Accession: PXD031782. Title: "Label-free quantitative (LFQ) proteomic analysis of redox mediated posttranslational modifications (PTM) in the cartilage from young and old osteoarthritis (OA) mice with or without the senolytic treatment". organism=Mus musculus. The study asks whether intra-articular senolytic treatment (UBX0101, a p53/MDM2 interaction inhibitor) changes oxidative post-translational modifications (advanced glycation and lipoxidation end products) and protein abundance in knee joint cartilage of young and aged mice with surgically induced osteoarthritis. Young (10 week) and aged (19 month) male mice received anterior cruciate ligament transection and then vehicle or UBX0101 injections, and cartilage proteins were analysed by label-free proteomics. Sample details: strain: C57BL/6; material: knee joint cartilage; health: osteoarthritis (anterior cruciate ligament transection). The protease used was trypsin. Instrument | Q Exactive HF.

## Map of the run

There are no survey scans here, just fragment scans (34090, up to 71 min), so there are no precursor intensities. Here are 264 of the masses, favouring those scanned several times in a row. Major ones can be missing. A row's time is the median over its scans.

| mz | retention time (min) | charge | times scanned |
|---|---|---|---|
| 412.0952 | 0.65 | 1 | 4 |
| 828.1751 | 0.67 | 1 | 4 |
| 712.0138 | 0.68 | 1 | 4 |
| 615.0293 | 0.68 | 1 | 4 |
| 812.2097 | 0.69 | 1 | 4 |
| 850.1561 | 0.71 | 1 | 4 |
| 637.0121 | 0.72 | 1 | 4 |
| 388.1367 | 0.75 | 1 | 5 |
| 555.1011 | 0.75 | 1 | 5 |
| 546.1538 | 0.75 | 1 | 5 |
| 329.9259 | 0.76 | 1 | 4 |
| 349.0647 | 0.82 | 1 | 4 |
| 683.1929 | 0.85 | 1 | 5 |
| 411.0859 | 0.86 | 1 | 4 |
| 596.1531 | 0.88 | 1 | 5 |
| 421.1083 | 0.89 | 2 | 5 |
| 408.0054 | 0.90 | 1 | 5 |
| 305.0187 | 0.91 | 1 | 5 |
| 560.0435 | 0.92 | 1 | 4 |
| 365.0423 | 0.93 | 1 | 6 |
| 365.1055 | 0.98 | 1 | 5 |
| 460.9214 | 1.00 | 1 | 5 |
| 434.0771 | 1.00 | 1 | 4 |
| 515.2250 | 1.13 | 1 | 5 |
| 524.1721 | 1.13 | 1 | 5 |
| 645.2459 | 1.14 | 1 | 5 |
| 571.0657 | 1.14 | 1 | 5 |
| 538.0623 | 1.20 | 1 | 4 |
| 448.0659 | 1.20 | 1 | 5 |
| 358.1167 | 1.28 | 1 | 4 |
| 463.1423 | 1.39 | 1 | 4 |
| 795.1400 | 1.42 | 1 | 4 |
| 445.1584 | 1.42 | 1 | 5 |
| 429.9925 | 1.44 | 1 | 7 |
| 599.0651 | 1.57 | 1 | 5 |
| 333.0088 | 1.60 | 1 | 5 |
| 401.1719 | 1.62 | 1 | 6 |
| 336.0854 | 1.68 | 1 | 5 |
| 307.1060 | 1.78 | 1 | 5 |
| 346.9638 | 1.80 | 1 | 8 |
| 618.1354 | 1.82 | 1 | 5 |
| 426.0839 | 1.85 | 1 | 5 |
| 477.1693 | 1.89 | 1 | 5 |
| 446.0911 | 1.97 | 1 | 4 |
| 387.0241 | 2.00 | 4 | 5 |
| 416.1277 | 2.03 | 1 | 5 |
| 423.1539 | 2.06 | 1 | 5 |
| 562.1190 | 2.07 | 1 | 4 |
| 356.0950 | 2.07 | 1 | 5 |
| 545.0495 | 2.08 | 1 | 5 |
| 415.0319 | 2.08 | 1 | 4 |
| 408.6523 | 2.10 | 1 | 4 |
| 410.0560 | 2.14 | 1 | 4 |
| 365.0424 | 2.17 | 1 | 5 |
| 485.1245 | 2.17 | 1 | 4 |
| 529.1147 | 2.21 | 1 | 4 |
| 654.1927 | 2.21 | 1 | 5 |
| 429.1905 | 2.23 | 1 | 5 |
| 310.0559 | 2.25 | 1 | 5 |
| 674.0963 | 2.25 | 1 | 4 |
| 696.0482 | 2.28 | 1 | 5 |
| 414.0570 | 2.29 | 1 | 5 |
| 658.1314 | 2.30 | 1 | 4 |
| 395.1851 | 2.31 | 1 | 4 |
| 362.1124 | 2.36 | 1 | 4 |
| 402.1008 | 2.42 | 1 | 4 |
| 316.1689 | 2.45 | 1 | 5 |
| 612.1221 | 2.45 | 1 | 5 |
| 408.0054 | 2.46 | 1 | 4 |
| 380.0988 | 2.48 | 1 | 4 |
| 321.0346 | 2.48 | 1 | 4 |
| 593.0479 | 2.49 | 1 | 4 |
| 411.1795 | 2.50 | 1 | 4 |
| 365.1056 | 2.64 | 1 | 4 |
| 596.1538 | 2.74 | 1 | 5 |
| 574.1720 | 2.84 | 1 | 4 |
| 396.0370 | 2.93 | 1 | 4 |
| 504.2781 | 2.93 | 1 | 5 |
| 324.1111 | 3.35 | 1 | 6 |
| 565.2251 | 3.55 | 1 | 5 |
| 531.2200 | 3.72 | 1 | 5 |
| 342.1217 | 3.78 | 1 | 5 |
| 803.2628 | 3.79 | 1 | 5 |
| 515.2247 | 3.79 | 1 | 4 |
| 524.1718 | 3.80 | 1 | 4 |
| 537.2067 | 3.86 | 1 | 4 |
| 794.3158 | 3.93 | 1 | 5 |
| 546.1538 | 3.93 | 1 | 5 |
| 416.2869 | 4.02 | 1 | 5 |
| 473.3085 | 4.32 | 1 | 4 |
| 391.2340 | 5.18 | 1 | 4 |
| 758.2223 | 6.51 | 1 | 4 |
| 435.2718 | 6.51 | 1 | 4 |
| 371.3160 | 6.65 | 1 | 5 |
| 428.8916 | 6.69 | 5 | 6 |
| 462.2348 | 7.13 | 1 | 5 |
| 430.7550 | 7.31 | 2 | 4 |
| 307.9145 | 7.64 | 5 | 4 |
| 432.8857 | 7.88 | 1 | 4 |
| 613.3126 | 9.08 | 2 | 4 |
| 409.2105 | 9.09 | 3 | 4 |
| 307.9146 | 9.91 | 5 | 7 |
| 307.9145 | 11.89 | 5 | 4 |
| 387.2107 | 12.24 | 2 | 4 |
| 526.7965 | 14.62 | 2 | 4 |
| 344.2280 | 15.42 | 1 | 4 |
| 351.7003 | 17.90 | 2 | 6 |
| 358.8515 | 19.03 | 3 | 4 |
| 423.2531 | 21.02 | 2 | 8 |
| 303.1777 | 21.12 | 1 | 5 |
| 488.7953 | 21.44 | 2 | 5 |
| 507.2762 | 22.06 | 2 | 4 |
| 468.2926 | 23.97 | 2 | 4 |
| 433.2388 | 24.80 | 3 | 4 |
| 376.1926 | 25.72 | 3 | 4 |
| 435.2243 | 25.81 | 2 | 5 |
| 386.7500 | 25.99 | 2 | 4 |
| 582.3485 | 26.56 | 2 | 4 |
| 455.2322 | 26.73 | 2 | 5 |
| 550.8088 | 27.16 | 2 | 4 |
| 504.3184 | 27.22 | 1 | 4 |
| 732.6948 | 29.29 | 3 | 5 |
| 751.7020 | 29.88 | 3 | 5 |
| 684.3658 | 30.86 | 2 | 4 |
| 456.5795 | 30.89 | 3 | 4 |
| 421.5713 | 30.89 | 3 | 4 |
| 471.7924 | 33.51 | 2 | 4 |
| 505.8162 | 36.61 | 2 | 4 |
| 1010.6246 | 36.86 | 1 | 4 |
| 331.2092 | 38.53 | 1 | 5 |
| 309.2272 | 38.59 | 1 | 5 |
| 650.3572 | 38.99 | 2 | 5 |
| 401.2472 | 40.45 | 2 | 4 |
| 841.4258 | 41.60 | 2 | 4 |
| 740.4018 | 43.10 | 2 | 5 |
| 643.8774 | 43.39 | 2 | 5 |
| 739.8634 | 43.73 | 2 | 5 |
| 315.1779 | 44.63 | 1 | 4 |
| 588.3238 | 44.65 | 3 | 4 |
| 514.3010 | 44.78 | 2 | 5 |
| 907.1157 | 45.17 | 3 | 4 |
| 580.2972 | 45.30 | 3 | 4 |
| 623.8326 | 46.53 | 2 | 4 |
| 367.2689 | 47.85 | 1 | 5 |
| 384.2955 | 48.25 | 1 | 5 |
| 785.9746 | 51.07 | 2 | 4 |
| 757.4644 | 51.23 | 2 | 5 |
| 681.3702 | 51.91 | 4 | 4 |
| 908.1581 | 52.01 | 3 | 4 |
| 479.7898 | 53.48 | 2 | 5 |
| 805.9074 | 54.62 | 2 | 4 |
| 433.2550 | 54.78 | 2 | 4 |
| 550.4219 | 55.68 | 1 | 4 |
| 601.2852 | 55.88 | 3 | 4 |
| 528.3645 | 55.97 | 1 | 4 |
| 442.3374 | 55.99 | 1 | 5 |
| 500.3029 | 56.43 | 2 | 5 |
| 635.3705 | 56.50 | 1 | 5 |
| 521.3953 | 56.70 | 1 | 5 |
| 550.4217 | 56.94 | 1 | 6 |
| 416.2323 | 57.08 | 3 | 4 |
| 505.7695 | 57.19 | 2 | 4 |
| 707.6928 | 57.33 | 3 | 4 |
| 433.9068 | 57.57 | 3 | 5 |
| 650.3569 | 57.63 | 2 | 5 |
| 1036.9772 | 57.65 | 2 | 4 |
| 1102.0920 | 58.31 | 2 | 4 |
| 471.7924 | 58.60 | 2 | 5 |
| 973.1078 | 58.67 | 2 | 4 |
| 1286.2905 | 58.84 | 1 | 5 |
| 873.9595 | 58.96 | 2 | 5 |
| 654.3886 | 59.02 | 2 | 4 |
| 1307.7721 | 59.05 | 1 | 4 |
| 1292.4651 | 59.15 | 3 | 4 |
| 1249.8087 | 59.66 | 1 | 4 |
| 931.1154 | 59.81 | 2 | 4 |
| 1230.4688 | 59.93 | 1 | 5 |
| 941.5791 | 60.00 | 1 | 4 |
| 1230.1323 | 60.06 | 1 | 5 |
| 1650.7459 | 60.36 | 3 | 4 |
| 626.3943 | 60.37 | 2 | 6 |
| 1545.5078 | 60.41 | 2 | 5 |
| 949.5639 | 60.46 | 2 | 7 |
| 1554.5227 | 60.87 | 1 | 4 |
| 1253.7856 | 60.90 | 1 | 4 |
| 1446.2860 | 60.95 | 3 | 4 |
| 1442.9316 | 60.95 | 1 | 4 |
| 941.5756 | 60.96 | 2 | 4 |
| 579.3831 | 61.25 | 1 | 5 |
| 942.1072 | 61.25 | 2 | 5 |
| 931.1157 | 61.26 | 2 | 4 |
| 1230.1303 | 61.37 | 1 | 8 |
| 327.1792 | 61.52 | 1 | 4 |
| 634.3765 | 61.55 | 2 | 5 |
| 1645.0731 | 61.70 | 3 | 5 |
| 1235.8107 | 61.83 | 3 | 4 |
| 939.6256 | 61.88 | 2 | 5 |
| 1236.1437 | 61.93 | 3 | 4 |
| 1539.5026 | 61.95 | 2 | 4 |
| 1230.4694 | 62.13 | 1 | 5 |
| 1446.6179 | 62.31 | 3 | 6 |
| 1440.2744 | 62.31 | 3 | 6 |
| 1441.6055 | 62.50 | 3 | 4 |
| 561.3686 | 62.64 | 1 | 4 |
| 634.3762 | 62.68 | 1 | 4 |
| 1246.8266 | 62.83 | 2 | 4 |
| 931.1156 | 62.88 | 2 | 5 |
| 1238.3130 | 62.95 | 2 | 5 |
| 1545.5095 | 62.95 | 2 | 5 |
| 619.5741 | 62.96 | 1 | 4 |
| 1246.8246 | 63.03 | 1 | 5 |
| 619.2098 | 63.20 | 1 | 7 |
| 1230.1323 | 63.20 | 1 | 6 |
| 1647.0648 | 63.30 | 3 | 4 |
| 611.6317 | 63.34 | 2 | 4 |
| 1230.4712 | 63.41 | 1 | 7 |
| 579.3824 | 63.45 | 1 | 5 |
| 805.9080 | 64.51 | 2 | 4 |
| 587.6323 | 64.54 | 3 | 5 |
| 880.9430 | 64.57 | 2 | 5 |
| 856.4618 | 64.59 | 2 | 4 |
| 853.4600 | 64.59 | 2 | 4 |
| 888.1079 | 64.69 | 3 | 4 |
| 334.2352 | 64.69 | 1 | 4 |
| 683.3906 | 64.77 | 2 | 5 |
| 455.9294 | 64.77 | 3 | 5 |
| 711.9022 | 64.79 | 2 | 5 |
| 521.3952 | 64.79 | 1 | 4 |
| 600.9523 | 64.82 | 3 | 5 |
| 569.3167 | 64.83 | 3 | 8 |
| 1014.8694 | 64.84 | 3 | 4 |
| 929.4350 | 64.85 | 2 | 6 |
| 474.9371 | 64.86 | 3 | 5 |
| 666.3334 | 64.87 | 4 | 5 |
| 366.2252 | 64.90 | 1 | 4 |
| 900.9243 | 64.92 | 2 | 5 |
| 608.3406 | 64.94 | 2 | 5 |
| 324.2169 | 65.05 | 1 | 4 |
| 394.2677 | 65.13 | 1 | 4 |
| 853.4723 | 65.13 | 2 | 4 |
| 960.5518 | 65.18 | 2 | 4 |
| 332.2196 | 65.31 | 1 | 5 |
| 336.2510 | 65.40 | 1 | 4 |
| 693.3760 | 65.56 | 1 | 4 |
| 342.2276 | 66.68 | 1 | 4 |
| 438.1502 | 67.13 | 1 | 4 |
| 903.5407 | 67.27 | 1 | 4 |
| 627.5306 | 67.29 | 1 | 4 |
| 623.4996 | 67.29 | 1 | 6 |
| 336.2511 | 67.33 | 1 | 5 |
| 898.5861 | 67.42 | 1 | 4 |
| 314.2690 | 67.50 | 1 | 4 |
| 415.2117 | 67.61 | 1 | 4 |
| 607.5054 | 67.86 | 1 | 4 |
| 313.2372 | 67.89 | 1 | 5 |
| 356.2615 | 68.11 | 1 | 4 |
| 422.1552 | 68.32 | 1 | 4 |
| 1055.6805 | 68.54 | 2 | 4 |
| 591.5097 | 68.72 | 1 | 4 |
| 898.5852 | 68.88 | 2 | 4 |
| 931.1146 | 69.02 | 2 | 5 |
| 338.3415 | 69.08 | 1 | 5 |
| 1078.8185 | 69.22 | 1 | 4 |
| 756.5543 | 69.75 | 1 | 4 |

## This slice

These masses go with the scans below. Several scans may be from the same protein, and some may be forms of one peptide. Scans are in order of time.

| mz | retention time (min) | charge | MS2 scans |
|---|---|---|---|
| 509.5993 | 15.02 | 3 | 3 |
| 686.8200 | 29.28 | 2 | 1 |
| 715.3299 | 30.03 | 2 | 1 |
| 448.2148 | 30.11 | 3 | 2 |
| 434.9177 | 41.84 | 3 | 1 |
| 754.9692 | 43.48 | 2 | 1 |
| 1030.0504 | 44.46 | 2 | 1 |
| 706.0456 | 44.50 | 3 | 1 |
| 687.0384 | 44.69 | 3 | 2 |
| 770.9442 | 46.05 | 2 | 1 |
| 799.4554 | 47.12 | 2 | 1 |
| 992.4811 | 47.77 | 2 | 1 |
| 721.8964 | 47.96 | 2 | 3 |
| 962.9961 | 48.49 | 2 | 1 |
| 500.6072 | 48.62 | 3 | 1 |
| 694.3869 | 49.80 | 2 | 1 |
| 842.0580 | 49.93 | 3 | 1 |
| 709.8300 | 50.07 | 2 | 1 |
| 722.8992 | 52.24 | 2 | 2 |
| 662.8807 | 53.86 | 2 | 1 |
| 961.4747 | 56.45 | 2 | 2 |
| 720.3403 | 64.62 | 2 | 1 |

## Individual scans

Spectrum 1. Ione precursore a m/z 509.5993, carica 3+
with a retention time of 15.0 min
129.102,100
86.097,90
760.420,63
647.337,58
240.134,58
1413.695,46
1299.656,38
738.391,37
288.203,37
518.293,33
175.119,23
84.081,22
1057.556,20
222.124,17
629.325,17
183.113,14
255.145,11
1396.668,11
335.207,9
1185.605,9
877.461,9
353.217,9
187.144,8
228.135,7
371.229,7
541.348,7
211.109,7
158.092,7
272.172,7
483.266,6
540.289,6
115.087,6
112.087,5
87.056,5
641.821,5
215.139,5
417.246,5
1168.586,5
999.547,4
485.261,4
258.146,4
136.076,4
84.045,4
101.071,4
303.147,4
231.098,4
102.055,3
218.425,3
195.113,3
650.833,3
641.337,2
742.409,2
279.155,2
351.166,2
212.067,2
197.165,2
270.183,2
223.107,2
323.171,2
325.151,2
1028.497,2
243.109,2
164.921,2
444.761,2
Marked peaks:
175.119,y1
272.172,y2
483.266,y4
540.289,y5
641.337,y6
738.391,y7
1057.556,y9
1185.605,y10
1299.656,y11
1413.695,y12
228.135,b2
158.092,y1-17
255.145,y2-17
877.461,y8-17
1168.586,y10-17
641.821,y11-17^2+
1396.668,y12-17
211.109,b2-17
325.151,b3-17
84.045,Imm-Q-17
86.097,Imm-L/I
87.056,Imm-N
101.071,Imm-Q
112.087,Imm-R-17
136.076,Imm-Y
Plausible peptides: {"LNNQYRPTGPNPR": "secure"}

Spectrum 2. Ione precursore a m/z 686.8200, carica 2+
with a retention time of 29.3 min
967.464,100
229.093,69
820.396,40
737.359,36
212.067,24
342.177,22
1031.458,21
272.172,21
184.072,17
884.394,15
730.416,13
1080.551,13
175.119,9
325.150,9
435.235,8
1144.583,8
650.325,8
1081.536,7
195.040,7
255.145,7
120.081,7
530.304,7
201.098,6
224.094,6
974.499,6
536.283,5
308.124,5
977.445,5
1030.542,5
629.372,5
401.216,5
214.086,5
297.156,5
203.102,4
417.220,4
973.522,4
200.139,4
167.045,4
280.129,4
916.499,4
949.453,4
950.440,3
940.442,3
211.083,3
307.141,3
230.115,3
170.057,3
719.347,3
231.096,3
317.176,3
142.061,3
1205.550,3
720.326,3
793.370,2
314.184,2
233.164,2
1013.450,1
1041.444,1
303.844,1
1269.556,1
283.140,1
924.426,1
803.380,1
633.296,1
Marked peaks:
175.119,y1
272.172,y2
435.235,y3
536.283,y4
650.325,y5
737.359,y6
884.394,y7
1031.458,y8
229.093,b2
342.177,b3
255.145,y2-17
633.296,y5-17
719.347,y6-18
720.326,y6-17
820.396,y7-64
967.464,y8-64
1013.450,y8-18
1080.551,y9-64
211.083,b2-18
212.067,b2-17
325.150,b3-17
201.098,a2
314.184,a3
120.081,Imm-F
Plausible peptides: {"NNIFM[Oxidation]SNTYPR": "secure"}

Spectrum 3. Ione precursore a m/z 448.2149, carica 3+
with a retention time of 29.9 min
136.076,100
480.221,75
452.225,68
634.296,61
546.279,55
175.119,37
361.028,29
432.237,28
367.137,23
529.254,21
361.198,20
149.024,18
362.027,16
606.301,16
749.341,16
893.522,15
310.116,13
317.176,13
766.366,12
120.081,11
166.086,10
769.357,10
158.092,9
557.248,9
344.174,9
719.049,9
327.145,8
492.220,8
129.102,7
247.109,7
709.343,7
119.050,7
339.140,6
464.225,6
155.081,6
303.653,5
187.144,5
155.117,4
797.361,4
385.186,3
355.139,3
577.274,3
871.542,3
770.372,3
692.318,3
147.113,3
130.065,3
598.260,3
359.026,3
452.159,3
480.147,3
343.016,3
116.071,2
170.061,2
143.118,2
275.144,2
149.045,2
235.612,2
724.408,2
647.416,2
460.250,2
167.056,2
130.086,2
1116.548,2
Marked peaks:
175.119,y1
361.198,y2
432.237,y3
546.279,y4
709.343,y5
766.366,y6
310.116,b2
367.137,b3
480.221,b4
577.274,b5
634.296,b6
797.361,b7
158.092,y1-17
344.174,y2-17
529.254,y4-17
692.318,y5-17
749.341,y6-17
339.140,a3
452.225,a4
606.301,a6
155.081,int. PG
136.076,Imm-Y
Plausible peptides: {"[Carbamidomethyl]-DHGLPGYNAWR": "favoured", "DH[Carbamidomethyl]GLPGYNAWR": "outside chance"}

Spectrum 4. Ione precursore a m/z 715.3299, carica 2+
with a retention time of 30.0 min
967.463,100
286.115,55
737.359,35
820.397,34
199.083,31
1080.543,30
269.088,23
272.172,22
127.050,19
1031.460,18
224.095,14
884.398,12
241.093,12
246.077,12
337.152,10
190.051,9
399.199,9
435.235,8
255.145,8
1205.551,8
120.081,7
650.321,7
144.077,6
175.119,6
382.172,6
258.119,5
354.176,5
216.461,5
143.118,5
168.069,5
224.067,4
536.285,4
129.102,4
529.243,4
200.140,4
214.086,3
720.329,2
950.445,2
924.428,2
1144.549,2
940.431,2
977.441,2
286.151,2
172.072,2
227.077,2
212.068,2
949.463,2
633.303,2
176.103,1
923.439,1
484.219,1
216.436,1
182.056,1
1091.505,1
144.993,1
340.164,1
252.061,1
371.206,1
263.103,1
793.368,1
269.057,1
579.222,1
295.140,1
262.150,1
Relative to scan 2, the neutral mass is about 57.02 Da heavier. The peaks in common include that scan's y1, y2, y3, y4, y5, y6, y7 and y8. Moved by the same mass: that scan's b2 to 286.115, b3 to 399.199.
Marked peaks:
175.119,y1
272.172,y2
435.235,y3
536.285,y4
650.321,y5
737.359,y6
884.398,y7
1031.460,y8
1144.549,y9
172.072,b1
286.115,b2
399.199,b3
255.145,y2-17
633.303,y5-17
720.329,y6-17
820.397,y7-64
967.463,y8-64
1080.543,y9-64
269.088,b2-17
382.172,b3-17
529.243,b4-17
144.077,a1
258.119,a2
371.206,a3
120.081,Imm-F
Plausible peptides: {"[Carbamidomethyl]-NNIFM[Oxidation]SNTYPR": "favoured"}

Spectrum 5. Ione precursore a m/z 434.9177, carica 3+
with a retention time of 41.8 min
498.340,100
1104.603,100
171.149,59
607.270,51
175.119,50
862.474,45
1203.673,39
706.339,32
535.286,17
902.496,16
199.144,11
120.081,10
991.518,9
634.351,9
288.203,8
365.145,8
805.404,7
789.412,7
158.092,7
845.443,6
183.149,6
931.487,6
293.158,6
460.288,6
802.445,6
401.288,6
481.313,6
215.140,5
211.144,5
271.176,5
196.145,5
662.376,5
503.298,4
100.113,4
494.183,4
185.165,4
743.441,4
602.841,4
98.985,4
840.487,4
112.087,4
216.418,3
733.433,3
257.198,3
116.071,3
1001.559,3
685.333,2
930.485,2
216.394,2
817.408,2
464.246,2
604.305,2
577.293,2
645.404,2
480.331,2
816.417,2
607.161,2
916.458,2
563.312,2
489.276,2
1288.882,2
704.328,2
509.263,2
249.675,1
Marked peaks:
175.119,y1
288.203,y2
401.288,y3
498.340,y4
249.675,y4^2+
840.487,y8
991.518,y9
1104.603,y10
1203.673,y11
199.144,b2
577.293,b6
805.404,b8
158.092,y1-17
271.176,y2-17
480.331,y4-18
481.313,y4-17
171.149,a2
183.149,int. PI-28
211.144,int. PI
112.087,Imm-R-17
Plausible peptides: {"VVLEGGIDPILR with a sodium ion in place of a proton (+21.982 Da); the site is not settled": "probable"}

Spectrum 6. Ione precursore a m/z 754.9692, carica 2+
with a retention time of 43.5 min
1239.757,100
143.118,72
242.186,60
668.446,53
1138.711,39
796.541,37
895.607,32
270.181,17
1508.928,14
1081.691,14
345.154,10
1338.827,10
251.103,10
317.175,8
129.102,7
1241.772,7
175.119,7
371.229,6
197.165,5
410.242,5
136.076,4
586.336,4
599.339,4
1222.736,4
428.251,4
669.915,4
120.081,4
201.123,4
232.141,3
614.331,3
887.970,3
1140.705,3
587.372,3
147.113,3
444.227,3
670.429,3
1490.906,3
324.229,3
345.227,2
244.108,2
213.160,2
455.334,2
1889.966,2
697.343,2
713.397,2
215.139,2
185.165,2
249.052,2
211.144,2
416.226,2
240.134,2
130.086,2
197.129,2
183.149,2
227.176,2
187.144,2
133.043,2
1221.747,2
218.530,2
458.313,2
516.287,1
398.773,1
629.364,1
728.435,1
Marked peaks:
175.119,y1
232.141,y2
345.227,y3
458.313,y4
668.446,y6
796.541,y7
398.773,y7^2+
895.607,y8
1081.691,y9
1138.711,y10
1239.757,y11
1338.827,y12
669.915,y12^2+
270.181,b2
371.229,b3
428.251,b4
614.331,b5
713.397,b6
1221.747,y11-18
1222.736,y11-17
410.242,b4-18
143.118,a1
242.186,a2
586.336,a5
1508.928,parent
183.149,int. PI-28
201.123,int. VT
211.144,int. PI
227.176,int. II
244.108,int. GW
324.229,int. PII
345.154,int. TGW
444.227,int. VTGW
Plausible peptides: {"[Carbamidomethyl]-LVTGWVKPIIIGR": "probable"}

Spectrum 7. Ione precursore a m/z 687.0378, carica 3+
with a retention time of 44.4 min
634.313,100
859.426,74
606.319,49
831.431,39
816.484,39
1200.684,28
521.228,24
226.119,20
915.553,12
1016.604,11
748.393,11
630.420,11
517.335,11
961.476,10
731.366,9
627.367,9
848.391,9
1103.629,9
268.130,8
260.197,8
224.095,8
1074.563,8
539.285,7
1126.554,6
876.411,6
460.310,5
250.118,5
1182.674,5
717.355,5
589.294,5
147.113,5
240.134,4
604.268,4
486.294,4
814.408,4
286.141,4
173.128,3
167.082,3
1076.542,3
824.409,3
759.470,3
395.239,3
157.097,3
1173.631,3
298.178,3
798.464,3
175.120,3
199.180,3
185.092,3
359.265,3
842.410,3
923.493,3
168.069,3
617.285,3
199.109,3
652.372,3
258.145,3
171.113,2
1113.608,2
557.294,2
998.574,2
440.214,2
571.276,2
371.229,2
Marked peaks:
147.113,y1
260.197,y2
359.265,y3
460.310,y4
517.335,y5
630.420,y6
816.484,y8
915.553,y9
1016.604,y10
1103.629,y11
1200.684,y12
521.228,b4
634.313,b5
731.366,b6
859.426,b7
371.229,y7-18^2+
1182.674,y12-18
224.095,b3-17^2+
617.285,b5-17
1126.554,b10-18
606.319,a5
831.431,a7
157.097,int. VG
167.082,int. PS-18
171.113,int. GL
185.092,int. PS
226.119,int. PQ
240.134,int. TVG-18
258.145,int. TVG
268.130,int. PST-18
286.141,int. PST
571.276,int. PSTVGE
Plausible peptides: {"RFC[Carbamidomethyl]GLPQPSTVGELGTVLK": "secure"}

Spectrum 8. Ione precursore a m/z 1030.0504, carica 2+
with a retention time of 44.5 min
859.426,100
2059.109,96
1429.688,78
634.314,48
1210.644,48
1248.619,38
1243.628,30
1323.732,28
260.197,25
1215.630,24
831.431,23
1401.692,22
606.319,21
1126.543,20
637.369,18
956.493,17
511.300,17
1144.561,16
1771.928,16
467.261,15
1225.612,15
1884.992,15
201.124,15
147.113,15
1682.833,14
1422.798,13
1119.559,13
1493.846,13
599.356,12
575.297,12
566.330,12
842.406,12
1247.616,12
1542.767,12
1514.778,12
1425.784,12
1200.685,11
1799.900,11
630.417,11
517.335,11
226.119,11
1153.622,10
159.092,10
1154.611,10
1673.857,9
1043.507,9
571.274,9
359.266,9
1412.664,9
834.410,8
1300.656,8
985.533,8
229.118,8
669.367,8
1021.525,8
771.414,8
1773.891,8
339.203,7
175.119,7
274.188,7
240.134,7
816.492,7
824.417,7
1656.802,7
Same neutral mass as scan 7, at another charge and at about the same time. Shared peaks include scan 7's b7, y1, y2, y3, y5, y6, y8 and y12.
Marked peaks:
147.113,y1
260.197,y2
359.266,y3
517.335,y5
630.417,y6
816.492,y8
1200.685,y12
1425.784,y14
634.314,b5
859.426,b7
1043.507,b9
1144.561,b10
1243.628,b11
1300.656,b12
1429.688,b13
1542.767,b14
1799.900,b17
1884.992,y18-18
842.406,b7-17
1126.543,b10-18
1225.612,b11-18
1412.664,b13-17
1682.833,b16-18
606.319,a5
831.431,a7
1215.630,a11
1401.692,a13
1514.778,a14
1771.928,a17
2059.109,parent
201.124,int. TV
226.119,int. PQ
339.203,int. LPQ
571.274,int. PSTVGE
Plausible peptides: {"RFC[Carbamidomethyl]GLPQPSTVGELGTVLK": "secure"}

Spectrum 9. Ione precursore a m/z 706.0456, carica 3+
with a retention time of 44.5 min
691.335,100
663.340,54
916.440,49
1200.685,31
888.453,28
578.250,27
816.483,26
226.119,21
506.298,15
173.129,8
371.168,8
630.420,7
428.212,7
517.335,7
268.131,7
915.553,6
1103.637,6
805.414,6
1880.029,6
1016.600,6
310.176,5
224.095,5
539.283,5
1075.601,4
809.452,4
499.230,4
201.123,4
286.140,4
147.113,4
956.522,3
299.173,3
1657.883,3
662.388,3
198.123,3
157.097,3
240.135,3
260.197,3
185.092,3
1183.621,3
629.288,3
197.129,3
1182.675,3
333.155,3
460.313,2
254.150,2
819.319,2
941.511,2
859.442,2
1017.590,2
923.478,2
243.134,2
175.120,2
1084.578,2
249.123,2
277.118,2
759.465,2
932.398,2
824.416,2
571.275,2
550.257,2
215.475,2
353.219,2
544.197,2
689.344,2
Against scan 7, the neutral mass is about 57.02 Da heavier. The peaks in common include scan 7's y4, y5, y6, y8, y9, y10, y11 and y12. Shifted by that mass: scan 7's b4 to 578.250, b5 to 691.335, b7 to 916.440.
Marked peaks:
147.113,y1
260.197,y2
460.313,y4
517.335,y5
630.420,y6
759.465,y7
816.483,y8
915.553,y9
1016.600,y10
1103.637,y11
1200.685,y12
578.250,b4
691.335,b5
916.440,b7
1182.675,y12-18
550.257,a4
663.340,a5
888.453,a7
157.097,int. VG
173.129,int. TV-28
185.092,int. PS
198.123,int. PQ-28
201.123,int. TV
226.119,int. PQ
243.134,int. EL
268.131,int. PST-18
286.140,int. PST
571.275,int. PSTVGE
Plausible peptides: {"[Carbamidomethyl]-RFC[Carbamidomethyl]GLPQPSTVGELGTVLK": "favoured"}

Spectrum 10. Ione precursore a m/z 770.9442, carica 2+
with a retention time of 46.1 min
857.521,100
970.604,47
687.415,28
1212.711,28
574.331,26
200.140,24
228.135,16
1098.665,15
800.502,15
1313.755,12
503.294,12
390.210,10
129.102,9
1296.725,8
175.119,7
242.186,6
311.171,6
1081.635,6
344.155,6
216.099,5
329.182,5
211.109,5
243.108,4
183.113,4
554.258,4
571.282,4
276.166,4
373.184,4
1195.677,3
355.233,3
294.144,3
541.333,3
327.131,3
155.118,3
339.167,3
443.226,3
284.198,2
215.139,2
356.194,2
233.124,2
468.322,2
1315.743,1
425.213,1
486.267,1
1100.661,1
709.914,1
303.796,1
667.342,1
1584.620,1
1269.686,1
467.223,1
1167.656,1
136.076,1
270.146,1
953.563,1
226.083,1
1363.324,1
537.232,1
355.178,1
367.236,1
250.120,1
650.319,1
Marked peaks:
175.119,y1
276.166,y2
390.210,y3
503.294,y4
574.331,y5
687.415,y6
800.502,y7
857.521,y8
970.604,y9
1098.665,y10
1212.711,y11
1313.755,y12
228.135,b2
329.182,b3
443.226,b4
571.282,b5
373.184,y3-17
486.267,y4-17
1081.635,y10-17
1195.677,y11-17
1296.725,y12-17
211.109,b2-17
311.171,b3-18
425.213,b4-18
554.258,b5-17
667.342,b6-17
200.140,a2
215.139,int. LT
216.099,int. TN
243.108,int. NQ
284.198,int. LGL
344.155,int. TNQ
355.233,int. GLLA
356.194,int. NQL
Plausible peptides: {"NLTNQLGLLAINTR": "secure"}

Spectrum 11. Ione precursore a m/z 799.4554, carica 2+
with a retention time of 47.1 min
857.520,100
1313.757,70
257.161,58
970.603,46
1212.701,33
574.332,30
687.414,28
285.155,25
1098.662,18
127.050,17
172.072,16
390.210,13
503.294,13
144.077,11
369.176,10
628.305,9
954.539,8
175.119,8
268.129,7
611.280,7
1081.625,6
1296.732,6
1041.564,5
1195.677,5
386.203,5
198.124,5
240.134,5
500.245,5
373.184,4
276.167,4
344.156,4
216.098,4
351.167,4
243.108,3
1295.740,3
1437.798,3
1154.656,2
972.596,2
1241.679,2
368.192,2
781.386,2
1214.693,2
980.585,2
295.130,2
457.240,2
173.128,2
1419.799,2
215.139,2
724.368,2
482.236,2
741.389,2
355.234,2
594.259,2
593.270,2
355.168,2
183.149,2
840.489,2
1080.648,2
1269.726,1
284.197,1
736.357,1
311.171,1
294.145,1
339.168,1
Against scan 10, this peptide measures about 57.02 Da heavier. Recurring here: that scan's y4, y5, y6, y8, y9, y10, y11 and y12. Shifted by that mass: that scan's b2 to 285.155, b3 to 386.203, b4 to 500.245, b5 to 628.305.
Marked peaks:
175.119,y1
276.167,y2
390.210,y3
503.294,y4
574.332,y5
687.414,y6
857.520,y8
970.603,y9
1098.662,y10
1212.701,y11
1313.757,y12
172.072,b1
285.155,b2
386.203,b3
500.245,b4
628.305,b5
741.389,b6
373.184,y3-17
840.489,y8-17
1080.648,y10-18
1195.677,y11-17
1295.740,y12-18
1296.732,y12-17
268.129,b2-17
368.192,b3-18
369.176,b3-17
482.236,b4-18
611.280,b5-17
724.368,b6-17
781.386,b7-17
144.077,a1
257.161,a2
215.139,int. LT
216.098,int. TN
243.108,int. NQ
284.197,int. LGL
344.156,int. TNQ
355.234,int. GLLA
457.240,int. LTNQ
Plausible peptides: {"[Carbamidomethyl]-NLTNQLGLLAINTR": "uncertain"}

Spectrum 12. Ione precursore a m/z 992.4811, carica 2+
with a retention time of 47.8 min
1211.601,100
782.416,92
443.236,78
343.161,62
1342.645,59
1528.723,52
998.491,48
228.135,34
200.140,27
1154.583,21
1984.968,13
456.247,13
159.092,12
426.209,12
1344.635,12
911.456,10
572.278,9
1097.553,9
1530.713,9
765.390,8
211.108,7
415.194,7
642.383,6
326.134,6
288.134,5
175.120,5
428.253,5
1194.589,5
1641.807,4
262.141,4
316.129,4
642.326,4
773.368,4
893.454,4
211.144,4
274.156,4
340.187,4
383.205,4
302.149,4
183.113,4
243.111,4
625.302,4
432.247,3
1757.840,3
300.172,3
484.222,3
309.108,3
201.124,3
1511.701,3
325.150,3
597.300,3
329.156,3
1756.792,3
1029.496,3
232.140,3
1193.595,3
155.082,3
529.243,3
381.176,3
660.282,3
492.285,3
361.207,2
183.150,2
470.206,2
Marked peaks:
175.120,y1
232.140,y2
443.236,y4
572.278,y5
782.416,y7
911.456,y8
998.491,y9
1097.553,y10
1154.583,y11
1211.601,y12
1342.645,y13
1528.723,y14
1641.807,y15
228.135,b2
343.161,b3
456.247,b4
642.326,b5
773.368,b6
329.156,y3-17
426.209,y4-17
765.390,y7-17
893.454,y8-18
1193.595,y12-18
597.300,y12-18^2+
1511.701,y14-17
211.108,b2-17
325.150,b3-18
326.134,b3-17
625.302,b5-17
200.140,a2
428.253,a4
183.150,int. PL-28
211.144,int. PL
300.172,int. IW
340.187,int. EPL
159.092,Imm-W
Plausible peptides: {"NIDIWMGGVSEPLEPNGR": "secure"}

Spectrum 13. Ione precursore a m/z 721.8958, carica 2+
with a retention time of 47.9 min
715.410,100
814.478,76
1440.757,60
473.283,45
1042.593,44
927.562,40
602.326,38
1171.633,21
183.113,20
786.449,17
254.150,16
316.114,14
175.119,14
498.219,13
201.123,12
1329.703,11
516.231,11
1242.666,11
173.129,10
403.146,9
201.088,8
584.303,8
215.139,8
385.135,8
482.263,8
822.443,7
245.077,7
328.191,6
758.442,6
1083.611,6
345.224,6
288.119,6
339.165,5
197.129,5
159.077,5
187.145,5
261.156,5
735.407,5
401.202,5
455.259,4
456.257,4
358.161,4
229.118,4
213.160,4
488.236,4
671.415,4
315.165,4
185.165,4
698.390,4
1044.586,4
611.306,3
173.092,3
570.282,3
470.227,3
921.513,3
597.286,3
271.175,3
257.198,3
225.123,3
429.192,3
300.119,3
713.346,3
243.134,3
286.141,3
Marked peaks:
175.119,y1
345.224,y3
473.283,y5
602.326,y6
715.410,y7
814.478,y8
927.562,y9
1042.593,y10
1171.633,y11
1242.666,y12
1329.703,y13
201.123,b2
401.202,b4
516.231,b5
271.175,y2-17
456.257,y5-17
698.390,y7-17
183.113,b2-18
254.150,b3-18
498.219,b5-18
611.306,b6-18
173.129,a2
488.236,a5
159.077,int. SA
173.092,int. AE-28
185.165,int. LV-28
201.088,int. AE
213.160,int. LV
215.139,int. LE-28
225.123,int. LE-18
229.118,int. DL
243.134,int. LE
245.077,int. ED
288.119,int. SAE
316.114,int. AED
358.161,int. EDL
403.146,int. SAED
Plausible peptides: {"LSAEDLVLEGAGLR": "secure"}

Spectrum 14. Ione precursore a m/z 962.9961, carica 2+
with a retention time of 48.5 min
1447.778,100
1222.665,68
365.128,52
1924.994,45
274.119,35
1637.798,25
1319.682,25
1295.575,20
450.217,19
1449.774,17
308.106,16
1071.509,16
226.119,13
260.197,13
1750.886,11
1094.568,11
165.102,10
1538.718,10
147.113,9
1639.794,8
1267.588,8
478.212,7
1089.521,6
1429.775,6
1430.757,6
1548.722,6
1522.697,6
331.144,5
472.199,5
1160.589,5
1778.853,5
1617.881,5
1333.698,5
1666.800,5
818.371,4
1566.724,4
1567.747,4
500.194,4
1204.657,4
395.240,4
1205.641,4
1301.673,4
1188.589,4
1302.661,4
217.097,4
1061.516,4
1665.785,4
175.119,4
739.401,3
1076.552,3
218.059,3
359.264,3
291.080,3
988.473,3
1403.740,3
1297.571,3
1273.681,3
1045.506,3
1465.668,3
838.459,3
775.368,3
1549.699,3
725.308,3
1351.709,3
Compared with scan 8, the neutral mass is about 134.11 Da lighter. Recurring here: that scan's y1, y2 and y3. Moved by the same mass: that scan's b13 to 1295.575 (b12 here), b17 to 1665.785 (b16 here).
Marked peaks:
147.113,y1
260.197,y2
359.264,y3
838.459,y8
1222.665,y12
1447.778,y14
1617.881,y16
308.106,b2
365.128,b3
478.212,b4
1295.575,b12
1465.668,b14
1566.724,b15
1665.785,b16
1204.657,y12-18
1205.641,y12-17
1333.698,y13-17
1429.775,y14-18
1430.757,y14-17
1548.722,b15-18
1549.699,b15-17
450.217,a4
1538.718,a15
1637.798,a16
218.059,int. C[Carbamidomethyl]G
226.119,int. PQ
331.144,int. C[Carbamidomethyl]GL
1666.800,b16 isotope
Plausible peptides: {"FC[Carbamidomethyl]GLPQPSTVGELGTVLK with a sodium ion in place of a proton (+21.982 Da) (unlocalised)": "probable"}

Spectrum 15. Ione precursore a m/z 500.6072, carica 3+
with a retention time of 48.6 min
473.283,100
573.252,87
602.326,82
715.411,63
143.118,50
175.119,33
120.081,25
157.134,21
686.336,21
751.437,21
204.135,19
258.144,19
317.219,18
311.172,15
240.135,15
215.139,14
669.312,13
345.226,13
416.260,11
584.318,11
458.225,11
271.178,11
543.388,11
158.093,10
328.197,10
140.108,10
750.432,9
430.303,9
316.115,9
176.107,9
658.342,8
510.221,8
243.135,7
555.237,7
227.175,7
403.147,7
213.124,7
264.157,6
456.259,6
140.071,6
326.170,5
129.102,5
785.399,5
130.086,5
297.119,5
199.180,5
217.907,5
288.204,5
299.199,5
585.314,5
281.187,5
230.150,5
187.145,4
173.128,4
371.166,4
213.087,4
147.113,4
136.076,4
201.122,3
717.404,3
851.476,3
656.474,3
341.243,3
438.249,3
Compared with scan 13, the neutral mass is about 57.02 Da heavier. Shared peaks include scan 13's y1, y3, y5, y6 and y7. Moved by the same mass: that scan's b2 to 258.144, b4 to 458.225, b5 to 573.252.
Marked peaks:
175.119,y1
288.204,y2
345.226,y3
416.260,y4
473.283,y5
602.326,y6
715.411,y7
258.144,b2
458.225,b4
573.252,b5
686.336,b6
785.399,b7
158.093,y1-17
271.178,y2-17
328.197,y3-17
456.259,y5-17
584.318,y6-18
240.135,b2-18
311.172,b3-18
555.237,b5-18
143.118,a1
230.150,a2
658.342,a6
215.139,int. LE-28
243.135,int. LE
316.115,int. AED
403.147,int. SAED
Plausible peptides: {"[Carbamidomethyl]-LSAEDLVLEGAGLR": "favoured"}

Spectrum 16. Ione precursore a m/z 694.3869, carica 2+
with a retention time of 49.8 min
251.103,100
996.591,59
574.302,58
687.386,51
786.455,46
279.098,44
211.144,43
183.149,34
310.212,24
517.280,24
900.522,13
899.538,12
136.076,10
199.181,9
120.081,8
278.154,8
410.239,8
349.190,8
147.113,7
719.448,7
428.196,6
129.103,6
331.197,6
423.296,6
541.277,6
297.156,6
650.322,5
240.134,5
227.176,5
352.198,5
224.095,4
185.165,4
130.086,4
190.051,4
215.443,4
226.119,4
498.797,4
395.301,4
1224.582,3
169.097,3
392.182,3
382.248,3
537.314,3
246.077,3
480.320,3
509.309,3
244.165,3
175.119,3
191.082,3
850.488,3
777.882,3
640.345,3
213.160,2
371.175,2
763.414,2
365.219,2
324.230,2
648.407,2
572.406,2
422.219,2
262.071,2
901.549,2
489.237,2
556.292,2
Marked peaks:
147.113,y1
278.154,y2
349.190,y3
517.280,y5
574.302,y6
687.386,y7
786.455,y8
899.538,y9
996.591,y10
498.797,y10^2+
279.098,b2
392.182,b3
489.237,b4
129.103,y1-18
130.086,y1-17
251.103,a2
169.097,int. PA
183.149,int. LP-28
185.165,int. LV-28
211.144,int. LP
213.160,int. LV
226.119,int. GPA
240.134,int. PAA
297.156,int. GPAA
310.212,int. PLV
324.230,int. LPL
371.175,int. PAAM
423.296,int. LPLV
480.320,int. PLVLG
136.076,Imm-Y
Plausible peptides: {"DYLPLVLGPAAMK": "secure"}

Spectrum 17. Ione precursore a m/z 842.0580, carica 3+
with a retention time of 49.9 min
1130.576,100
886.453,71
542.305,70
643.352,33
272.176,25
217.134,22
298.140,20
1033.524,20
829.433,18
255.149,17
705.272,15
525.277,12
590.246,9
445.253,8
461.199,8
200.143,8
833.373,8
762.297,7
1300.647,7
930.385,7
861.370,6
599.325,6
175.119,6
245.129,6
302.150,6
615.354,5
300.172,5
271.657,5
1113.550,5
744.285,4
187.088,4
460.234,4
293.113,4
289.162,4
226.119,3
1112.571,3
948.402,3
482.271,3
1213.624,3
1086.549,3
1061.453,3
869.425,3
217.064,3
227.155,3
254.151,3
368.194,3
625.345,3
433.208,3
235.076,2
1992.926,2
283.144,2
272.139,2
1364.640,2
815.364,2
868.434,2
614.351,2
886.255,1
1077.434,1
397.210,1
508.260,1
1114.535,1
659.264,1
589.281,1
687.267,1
Marked peaks:
175.119,y1
289.162,y2
445.253,y4
542.305,y5
271.657,y5^2+
643.352,y6
829.433,y7
886.453,y8
1033.524,y9
1130.576,y10
1364.640,y12
300.172,b2
1061.453,b9
272.139,y2-17
525.277,y5-17
625.345,y6-18
869.425,y8-17
508.260,y9-18^2+
1112.571,y10-18
1113.550,y10-17
1300.647,y12-64
272.176,a2
217.064,int. SM[Oxidation]-18
217.134,int. PF-28
235.076,int. SM[Oxidation]
245.129,int. PF
254.151,int. PGV
293.113,int. EY
298.140,int. PAE
302.150,int. PFG
368.194,int. PGVN
589.281,int. PFGWT
590.246,int. PAEYE
705.272,int. PAEYED
Plausible peptides: {"WLPAEYEDGVSM[Oxidation]PFGWTPGVNR": "secure"}

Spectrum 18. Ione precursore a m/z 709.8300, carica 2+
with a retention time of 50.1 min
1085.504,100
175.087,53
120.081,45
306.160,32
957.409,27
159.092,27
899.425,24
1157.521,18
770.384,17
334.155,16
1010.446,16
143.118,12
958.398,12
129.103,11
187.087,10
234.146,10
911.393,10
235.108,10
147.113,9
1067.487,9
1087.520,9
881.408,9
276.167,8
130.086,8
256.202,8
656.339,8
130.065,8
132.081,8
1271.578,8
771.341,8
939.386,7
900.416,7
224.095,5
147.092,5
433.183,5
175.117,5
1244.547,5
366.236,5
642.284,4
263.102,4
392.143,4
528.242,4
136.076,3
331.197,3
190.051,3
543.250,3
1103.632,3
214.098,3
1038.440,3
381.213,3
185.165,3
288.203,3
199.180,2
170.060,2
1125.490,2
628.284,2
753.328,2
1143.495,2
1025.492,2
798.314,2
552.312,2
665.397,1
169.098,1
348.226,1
Marked peaks: none
Plausible peptides: unknown

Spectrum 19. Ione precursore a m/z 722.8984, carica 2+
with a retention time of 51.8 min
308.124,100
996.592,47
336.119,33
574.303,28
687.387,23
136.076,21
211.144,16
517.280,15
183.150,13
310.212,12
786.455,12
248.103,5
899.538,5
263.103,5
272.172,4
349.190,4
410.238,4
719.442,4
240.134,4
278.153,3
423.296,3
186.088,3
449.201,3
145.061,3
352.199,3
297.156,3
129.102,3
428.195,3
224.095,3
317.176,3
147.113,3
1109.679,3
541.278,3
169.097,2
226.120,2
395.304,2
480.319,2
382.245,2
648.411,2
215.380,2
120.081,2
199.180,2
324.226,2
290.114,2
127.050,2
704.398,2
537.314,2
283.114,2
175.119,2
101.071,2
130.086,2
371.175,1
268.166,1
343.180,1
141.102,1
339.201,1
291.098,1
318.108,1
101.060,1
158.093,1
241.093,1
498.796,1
Against scan 16, this peptide measures about 57.02 Da heavier. Shared peaks include scan 16's y3, y5, y6, y7, y8, y9, y10 and y10^2+. Shifted by that mass: that scan's b2 to 336.119, b3 to 449.201.
Marked peaks:
147.113,y1
278.153,y2
349.190,y3
517.280,y5
574.303,y6
687.387,y7
786.455,y8
899.538,y9
996.592,y10
498.796,y10^2+
1109.679,y11
336.119,b2
449.201,b3
129.102,y1-18
130.086,y1-17
318.108,b2-18
145.061,a1
308.124,a2
141.102,int. PA-28
169.097,int. PA
183.150,int. LP-28
211.144,int. LP
226.120,int. GPA
240.134,int. PAA
268.166,int. LGP
297.156,int. GPAA
310.212,int. PLV
324.226,int. LPL
339.201,int. LGPA
371.175,int. PAAM
423.296,int. LPLV
480.319,int. PLVLG
136.076,Imm-Y
Plausible peptides: {"[Carbamidomethyl]-DYLPLVLGPAAMK": "favoured", "D[Carbamidomethyl]YLPLVLGPAAMK": "outside chance"}

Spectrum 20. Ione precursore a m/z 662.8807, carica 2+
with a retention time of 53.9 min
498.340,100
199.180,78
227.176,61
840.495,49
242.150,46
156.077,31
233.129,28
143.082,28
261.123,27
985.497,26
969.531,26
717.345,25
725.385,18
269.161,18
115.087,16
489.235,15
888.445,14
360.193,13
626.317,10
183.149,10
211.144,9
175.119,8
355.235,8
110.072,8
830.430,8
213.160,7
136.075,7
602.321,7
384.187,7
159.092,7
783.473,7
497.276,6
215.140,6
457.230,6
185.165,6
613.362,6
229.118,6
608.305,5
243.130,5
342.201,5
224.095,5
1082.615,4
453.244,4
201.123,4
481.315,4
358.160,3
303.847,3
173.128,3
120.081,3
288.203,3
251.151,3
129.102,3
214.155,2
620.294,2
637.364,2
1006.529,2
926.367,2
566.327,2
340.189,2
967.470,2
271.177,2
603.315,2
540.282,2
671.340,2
Marked peaks:
156.077,y1
269.161,y2
384.187,y3
497.276,y4
626.317,y5
725.385,y6
888.445,y7
985.497,y8
227.176,b2
251.151,y2-18
608.305,y5-18
199.180,a2
342.201,int. VEL
358.160,int. ELD
360.193,int. PYV
457.230,int. VELD
489.235,int. PYVE
602.321,int. PYVEL
717.345,int. PYVELD
110.072,Imm-H
136.075,Imm-Y
Plausible peptides: {"LILPYVELDLH": "secure"}

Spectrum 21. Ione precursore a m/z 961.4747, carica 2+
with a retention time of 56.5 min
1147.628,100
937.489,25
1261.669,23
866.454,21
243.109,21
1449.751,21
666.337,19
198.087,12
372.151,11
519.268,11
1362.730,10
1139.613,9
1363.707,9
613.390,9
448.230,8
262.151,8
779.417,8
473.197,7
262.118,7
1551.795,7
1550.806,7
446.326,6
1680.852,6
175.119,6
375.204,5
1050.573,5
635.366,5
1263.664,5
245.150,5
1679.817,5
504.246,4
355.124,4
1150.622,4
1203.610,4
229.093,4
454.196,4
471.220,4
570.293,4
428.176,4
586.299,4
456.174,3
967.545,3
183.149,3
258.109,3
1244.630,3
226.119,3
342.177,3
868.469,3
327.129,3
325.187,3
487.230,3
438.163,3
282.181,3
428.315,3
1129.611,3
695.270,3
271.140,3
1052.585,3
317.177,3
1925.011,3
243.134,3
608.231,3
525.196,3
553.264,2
Marked peaks:
175.119,y1
262.151,y2
448.230,y3
519.268,y4
666.337,y5
779.417,y6
866.454,y7
937.489,y8
1050.573,y9
1147.628,y10
1261.669,y11
1449.751,y13
1550.806,y14
243.109,b2
372.151,b3
473.197,b4
1129.611,y10-18
355.124,b3-17
456.174,b4-17
258.109,int. QE
282.181,int. PIA
325.187,int. NPI
Plausible peptides: {"[Carbamidomethyl]-GQETSTNPIASIFAWSR": "favoured"}

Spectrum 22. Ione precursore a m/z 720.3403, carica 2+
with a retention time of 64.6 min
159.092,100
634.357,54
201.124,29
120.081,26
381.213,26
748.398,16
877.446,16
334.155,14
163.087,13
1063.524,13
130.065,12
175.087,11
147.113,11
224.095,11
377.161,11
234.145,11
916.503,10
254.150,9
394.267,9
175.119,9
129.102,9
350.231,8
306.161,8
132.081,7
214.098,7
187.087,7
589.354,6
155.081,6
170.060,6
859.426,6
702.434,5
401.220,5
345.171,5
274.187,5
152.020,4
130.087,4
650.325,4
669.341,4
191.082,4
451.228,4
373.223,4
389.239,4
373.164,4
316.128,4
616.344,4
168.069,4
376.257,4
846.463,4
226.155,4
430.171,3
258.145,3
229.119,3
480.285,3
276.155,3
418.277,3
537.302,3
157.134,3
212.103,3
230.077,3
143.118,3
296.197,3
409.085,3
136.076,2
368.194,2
Marked peaks:
147.113,y1
234.145,y2
381.213,y3
480.285,y4
537.302,y5
634.357,y6
748.398,y7
877.446,y8
1063.524,y9
191.082,b1
377.161,b2
129.102,y1-18
130.087,y1-17
616.344,y6-18
859.426,y8-18
163.087,a1
155.081,int. PG
212.103,int. NP
254.150,int. PGV
316.128,int. WE
345.171,int. WW-28
368.194,int. NPGV
373.164,int. WW
401.220,int. PGVF
430.171,int. WEN
120.081,Imm-F
159.092,Imm-W
Plausible peptides: {"[Carbamyl]-FWWENPGVFSK": "probable"}

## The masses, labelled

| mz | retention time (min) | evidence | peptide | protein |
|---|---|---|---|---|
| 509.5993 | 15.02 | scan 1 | LNNQYRPTGPNPR | Mpo |
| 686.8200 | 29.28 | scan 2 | NNIFM[Oxidation]SNTYPR | Mpo |
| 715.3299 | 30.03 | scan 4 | [Carbamidomethyl]-NNIFM[Oxidation]SNTYPR (uncertain) | Mpo, if the peptide is right |
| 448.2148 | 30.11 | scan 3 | [Carbamidomethyl]-DHGLPGYNAWR (uncertain) | Mpo (or a close relative), if the peptide is right |
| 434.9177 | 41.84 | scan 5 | VVLEGGIDPILR plus a sodium ion in place of a proton (+21.982 Da), site not determined | Mpo |
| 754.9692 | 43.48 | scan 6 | [Carbamidomethyl]-LVTGWVKPIIIGR | Idh1 |
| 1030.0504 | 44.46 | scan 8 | RFC[Carbamidomethyl]GLPQPSTVGELGTVLK | Mpo |
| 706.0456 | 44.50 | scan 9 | [Carbamidomethyl]-RFC[Carbamidomethyl]GLPQPSTVGELGTVLK (uncertain) | Mpo, if the peptide is right |
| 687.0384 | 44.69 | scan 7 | RFC[Carbamidomethyl]GLPQPSTVGELGTVLK | Mpo |
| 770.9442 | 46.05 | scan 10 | NLTNQLGLLAINTR | Mpo |
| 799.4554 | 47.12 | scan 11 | [Carbamidomethyl]-NLTNQLGLLAINTR (uncertain) | Mpo, if the peptide is right |
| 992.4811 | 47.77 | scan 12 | NIDIWMGGVSEPLEPNGR | Mpo |
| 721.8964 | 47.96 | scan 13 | LSAEDLVLEGAGLR | Lamc1 |
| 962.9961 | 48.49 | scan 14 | FC[Carbamidomethyl]GLPQPSTVGELGTVLK, carrying a sodium ion in place of a proton (+21.982 Da) at an undetermined site | Mpo |
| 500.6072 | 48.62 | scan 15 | [Carbamidomethyl]-LSAEDLVLEGAGLR (uncertain) | Lamc1, if the peptide is right |
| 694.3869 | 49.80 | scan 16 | DYLPLVLGPAAMK | Mpo |
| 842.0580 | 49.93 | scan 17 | WLPAEYEDGVSM[Oxidation]PFGWTPGVNR | Mpo |
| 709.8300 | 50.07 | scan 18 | no label | - |
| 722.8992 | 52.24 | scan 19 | [Carbamidomethyl]-DYLPLVLGPAAMK (uncertain) | Mpo, if the peptide is right |
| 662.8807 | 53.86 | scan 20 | LILPYVELDLH | Idh1 |
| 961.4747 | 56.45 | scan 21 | [Carbamidomethyl]-GQETSTNPIASIFAWSR (uncertain) | Idh1, if the peptide is right |
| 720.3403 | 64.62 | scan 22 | [Carbamyl]-FWWENPGVFSK | Mpo |

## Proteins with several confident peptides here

- Scans 1, 2, 5, 7, 8, 10, 12, 14, 16, 17 and 22: 10 peptides of Myeloperoxidase (Mpo, P11247). These scans cover residues 172-193, 329-342, 435-447, 486-498, 511-522, 578-596, 613-630, 652-662 and 689-699 of its 718 residues. Scans 3, 4, 9, 11 and 19 may belong here too.
- Scans 6 and 20: 2 peptides of Isocitrate dehydrogenase [NADP] cytoplasmic (Idh1, O88844). These scans cover residues 30-40 and 120-132 of its 414 residues. Scan 21 may belong here too.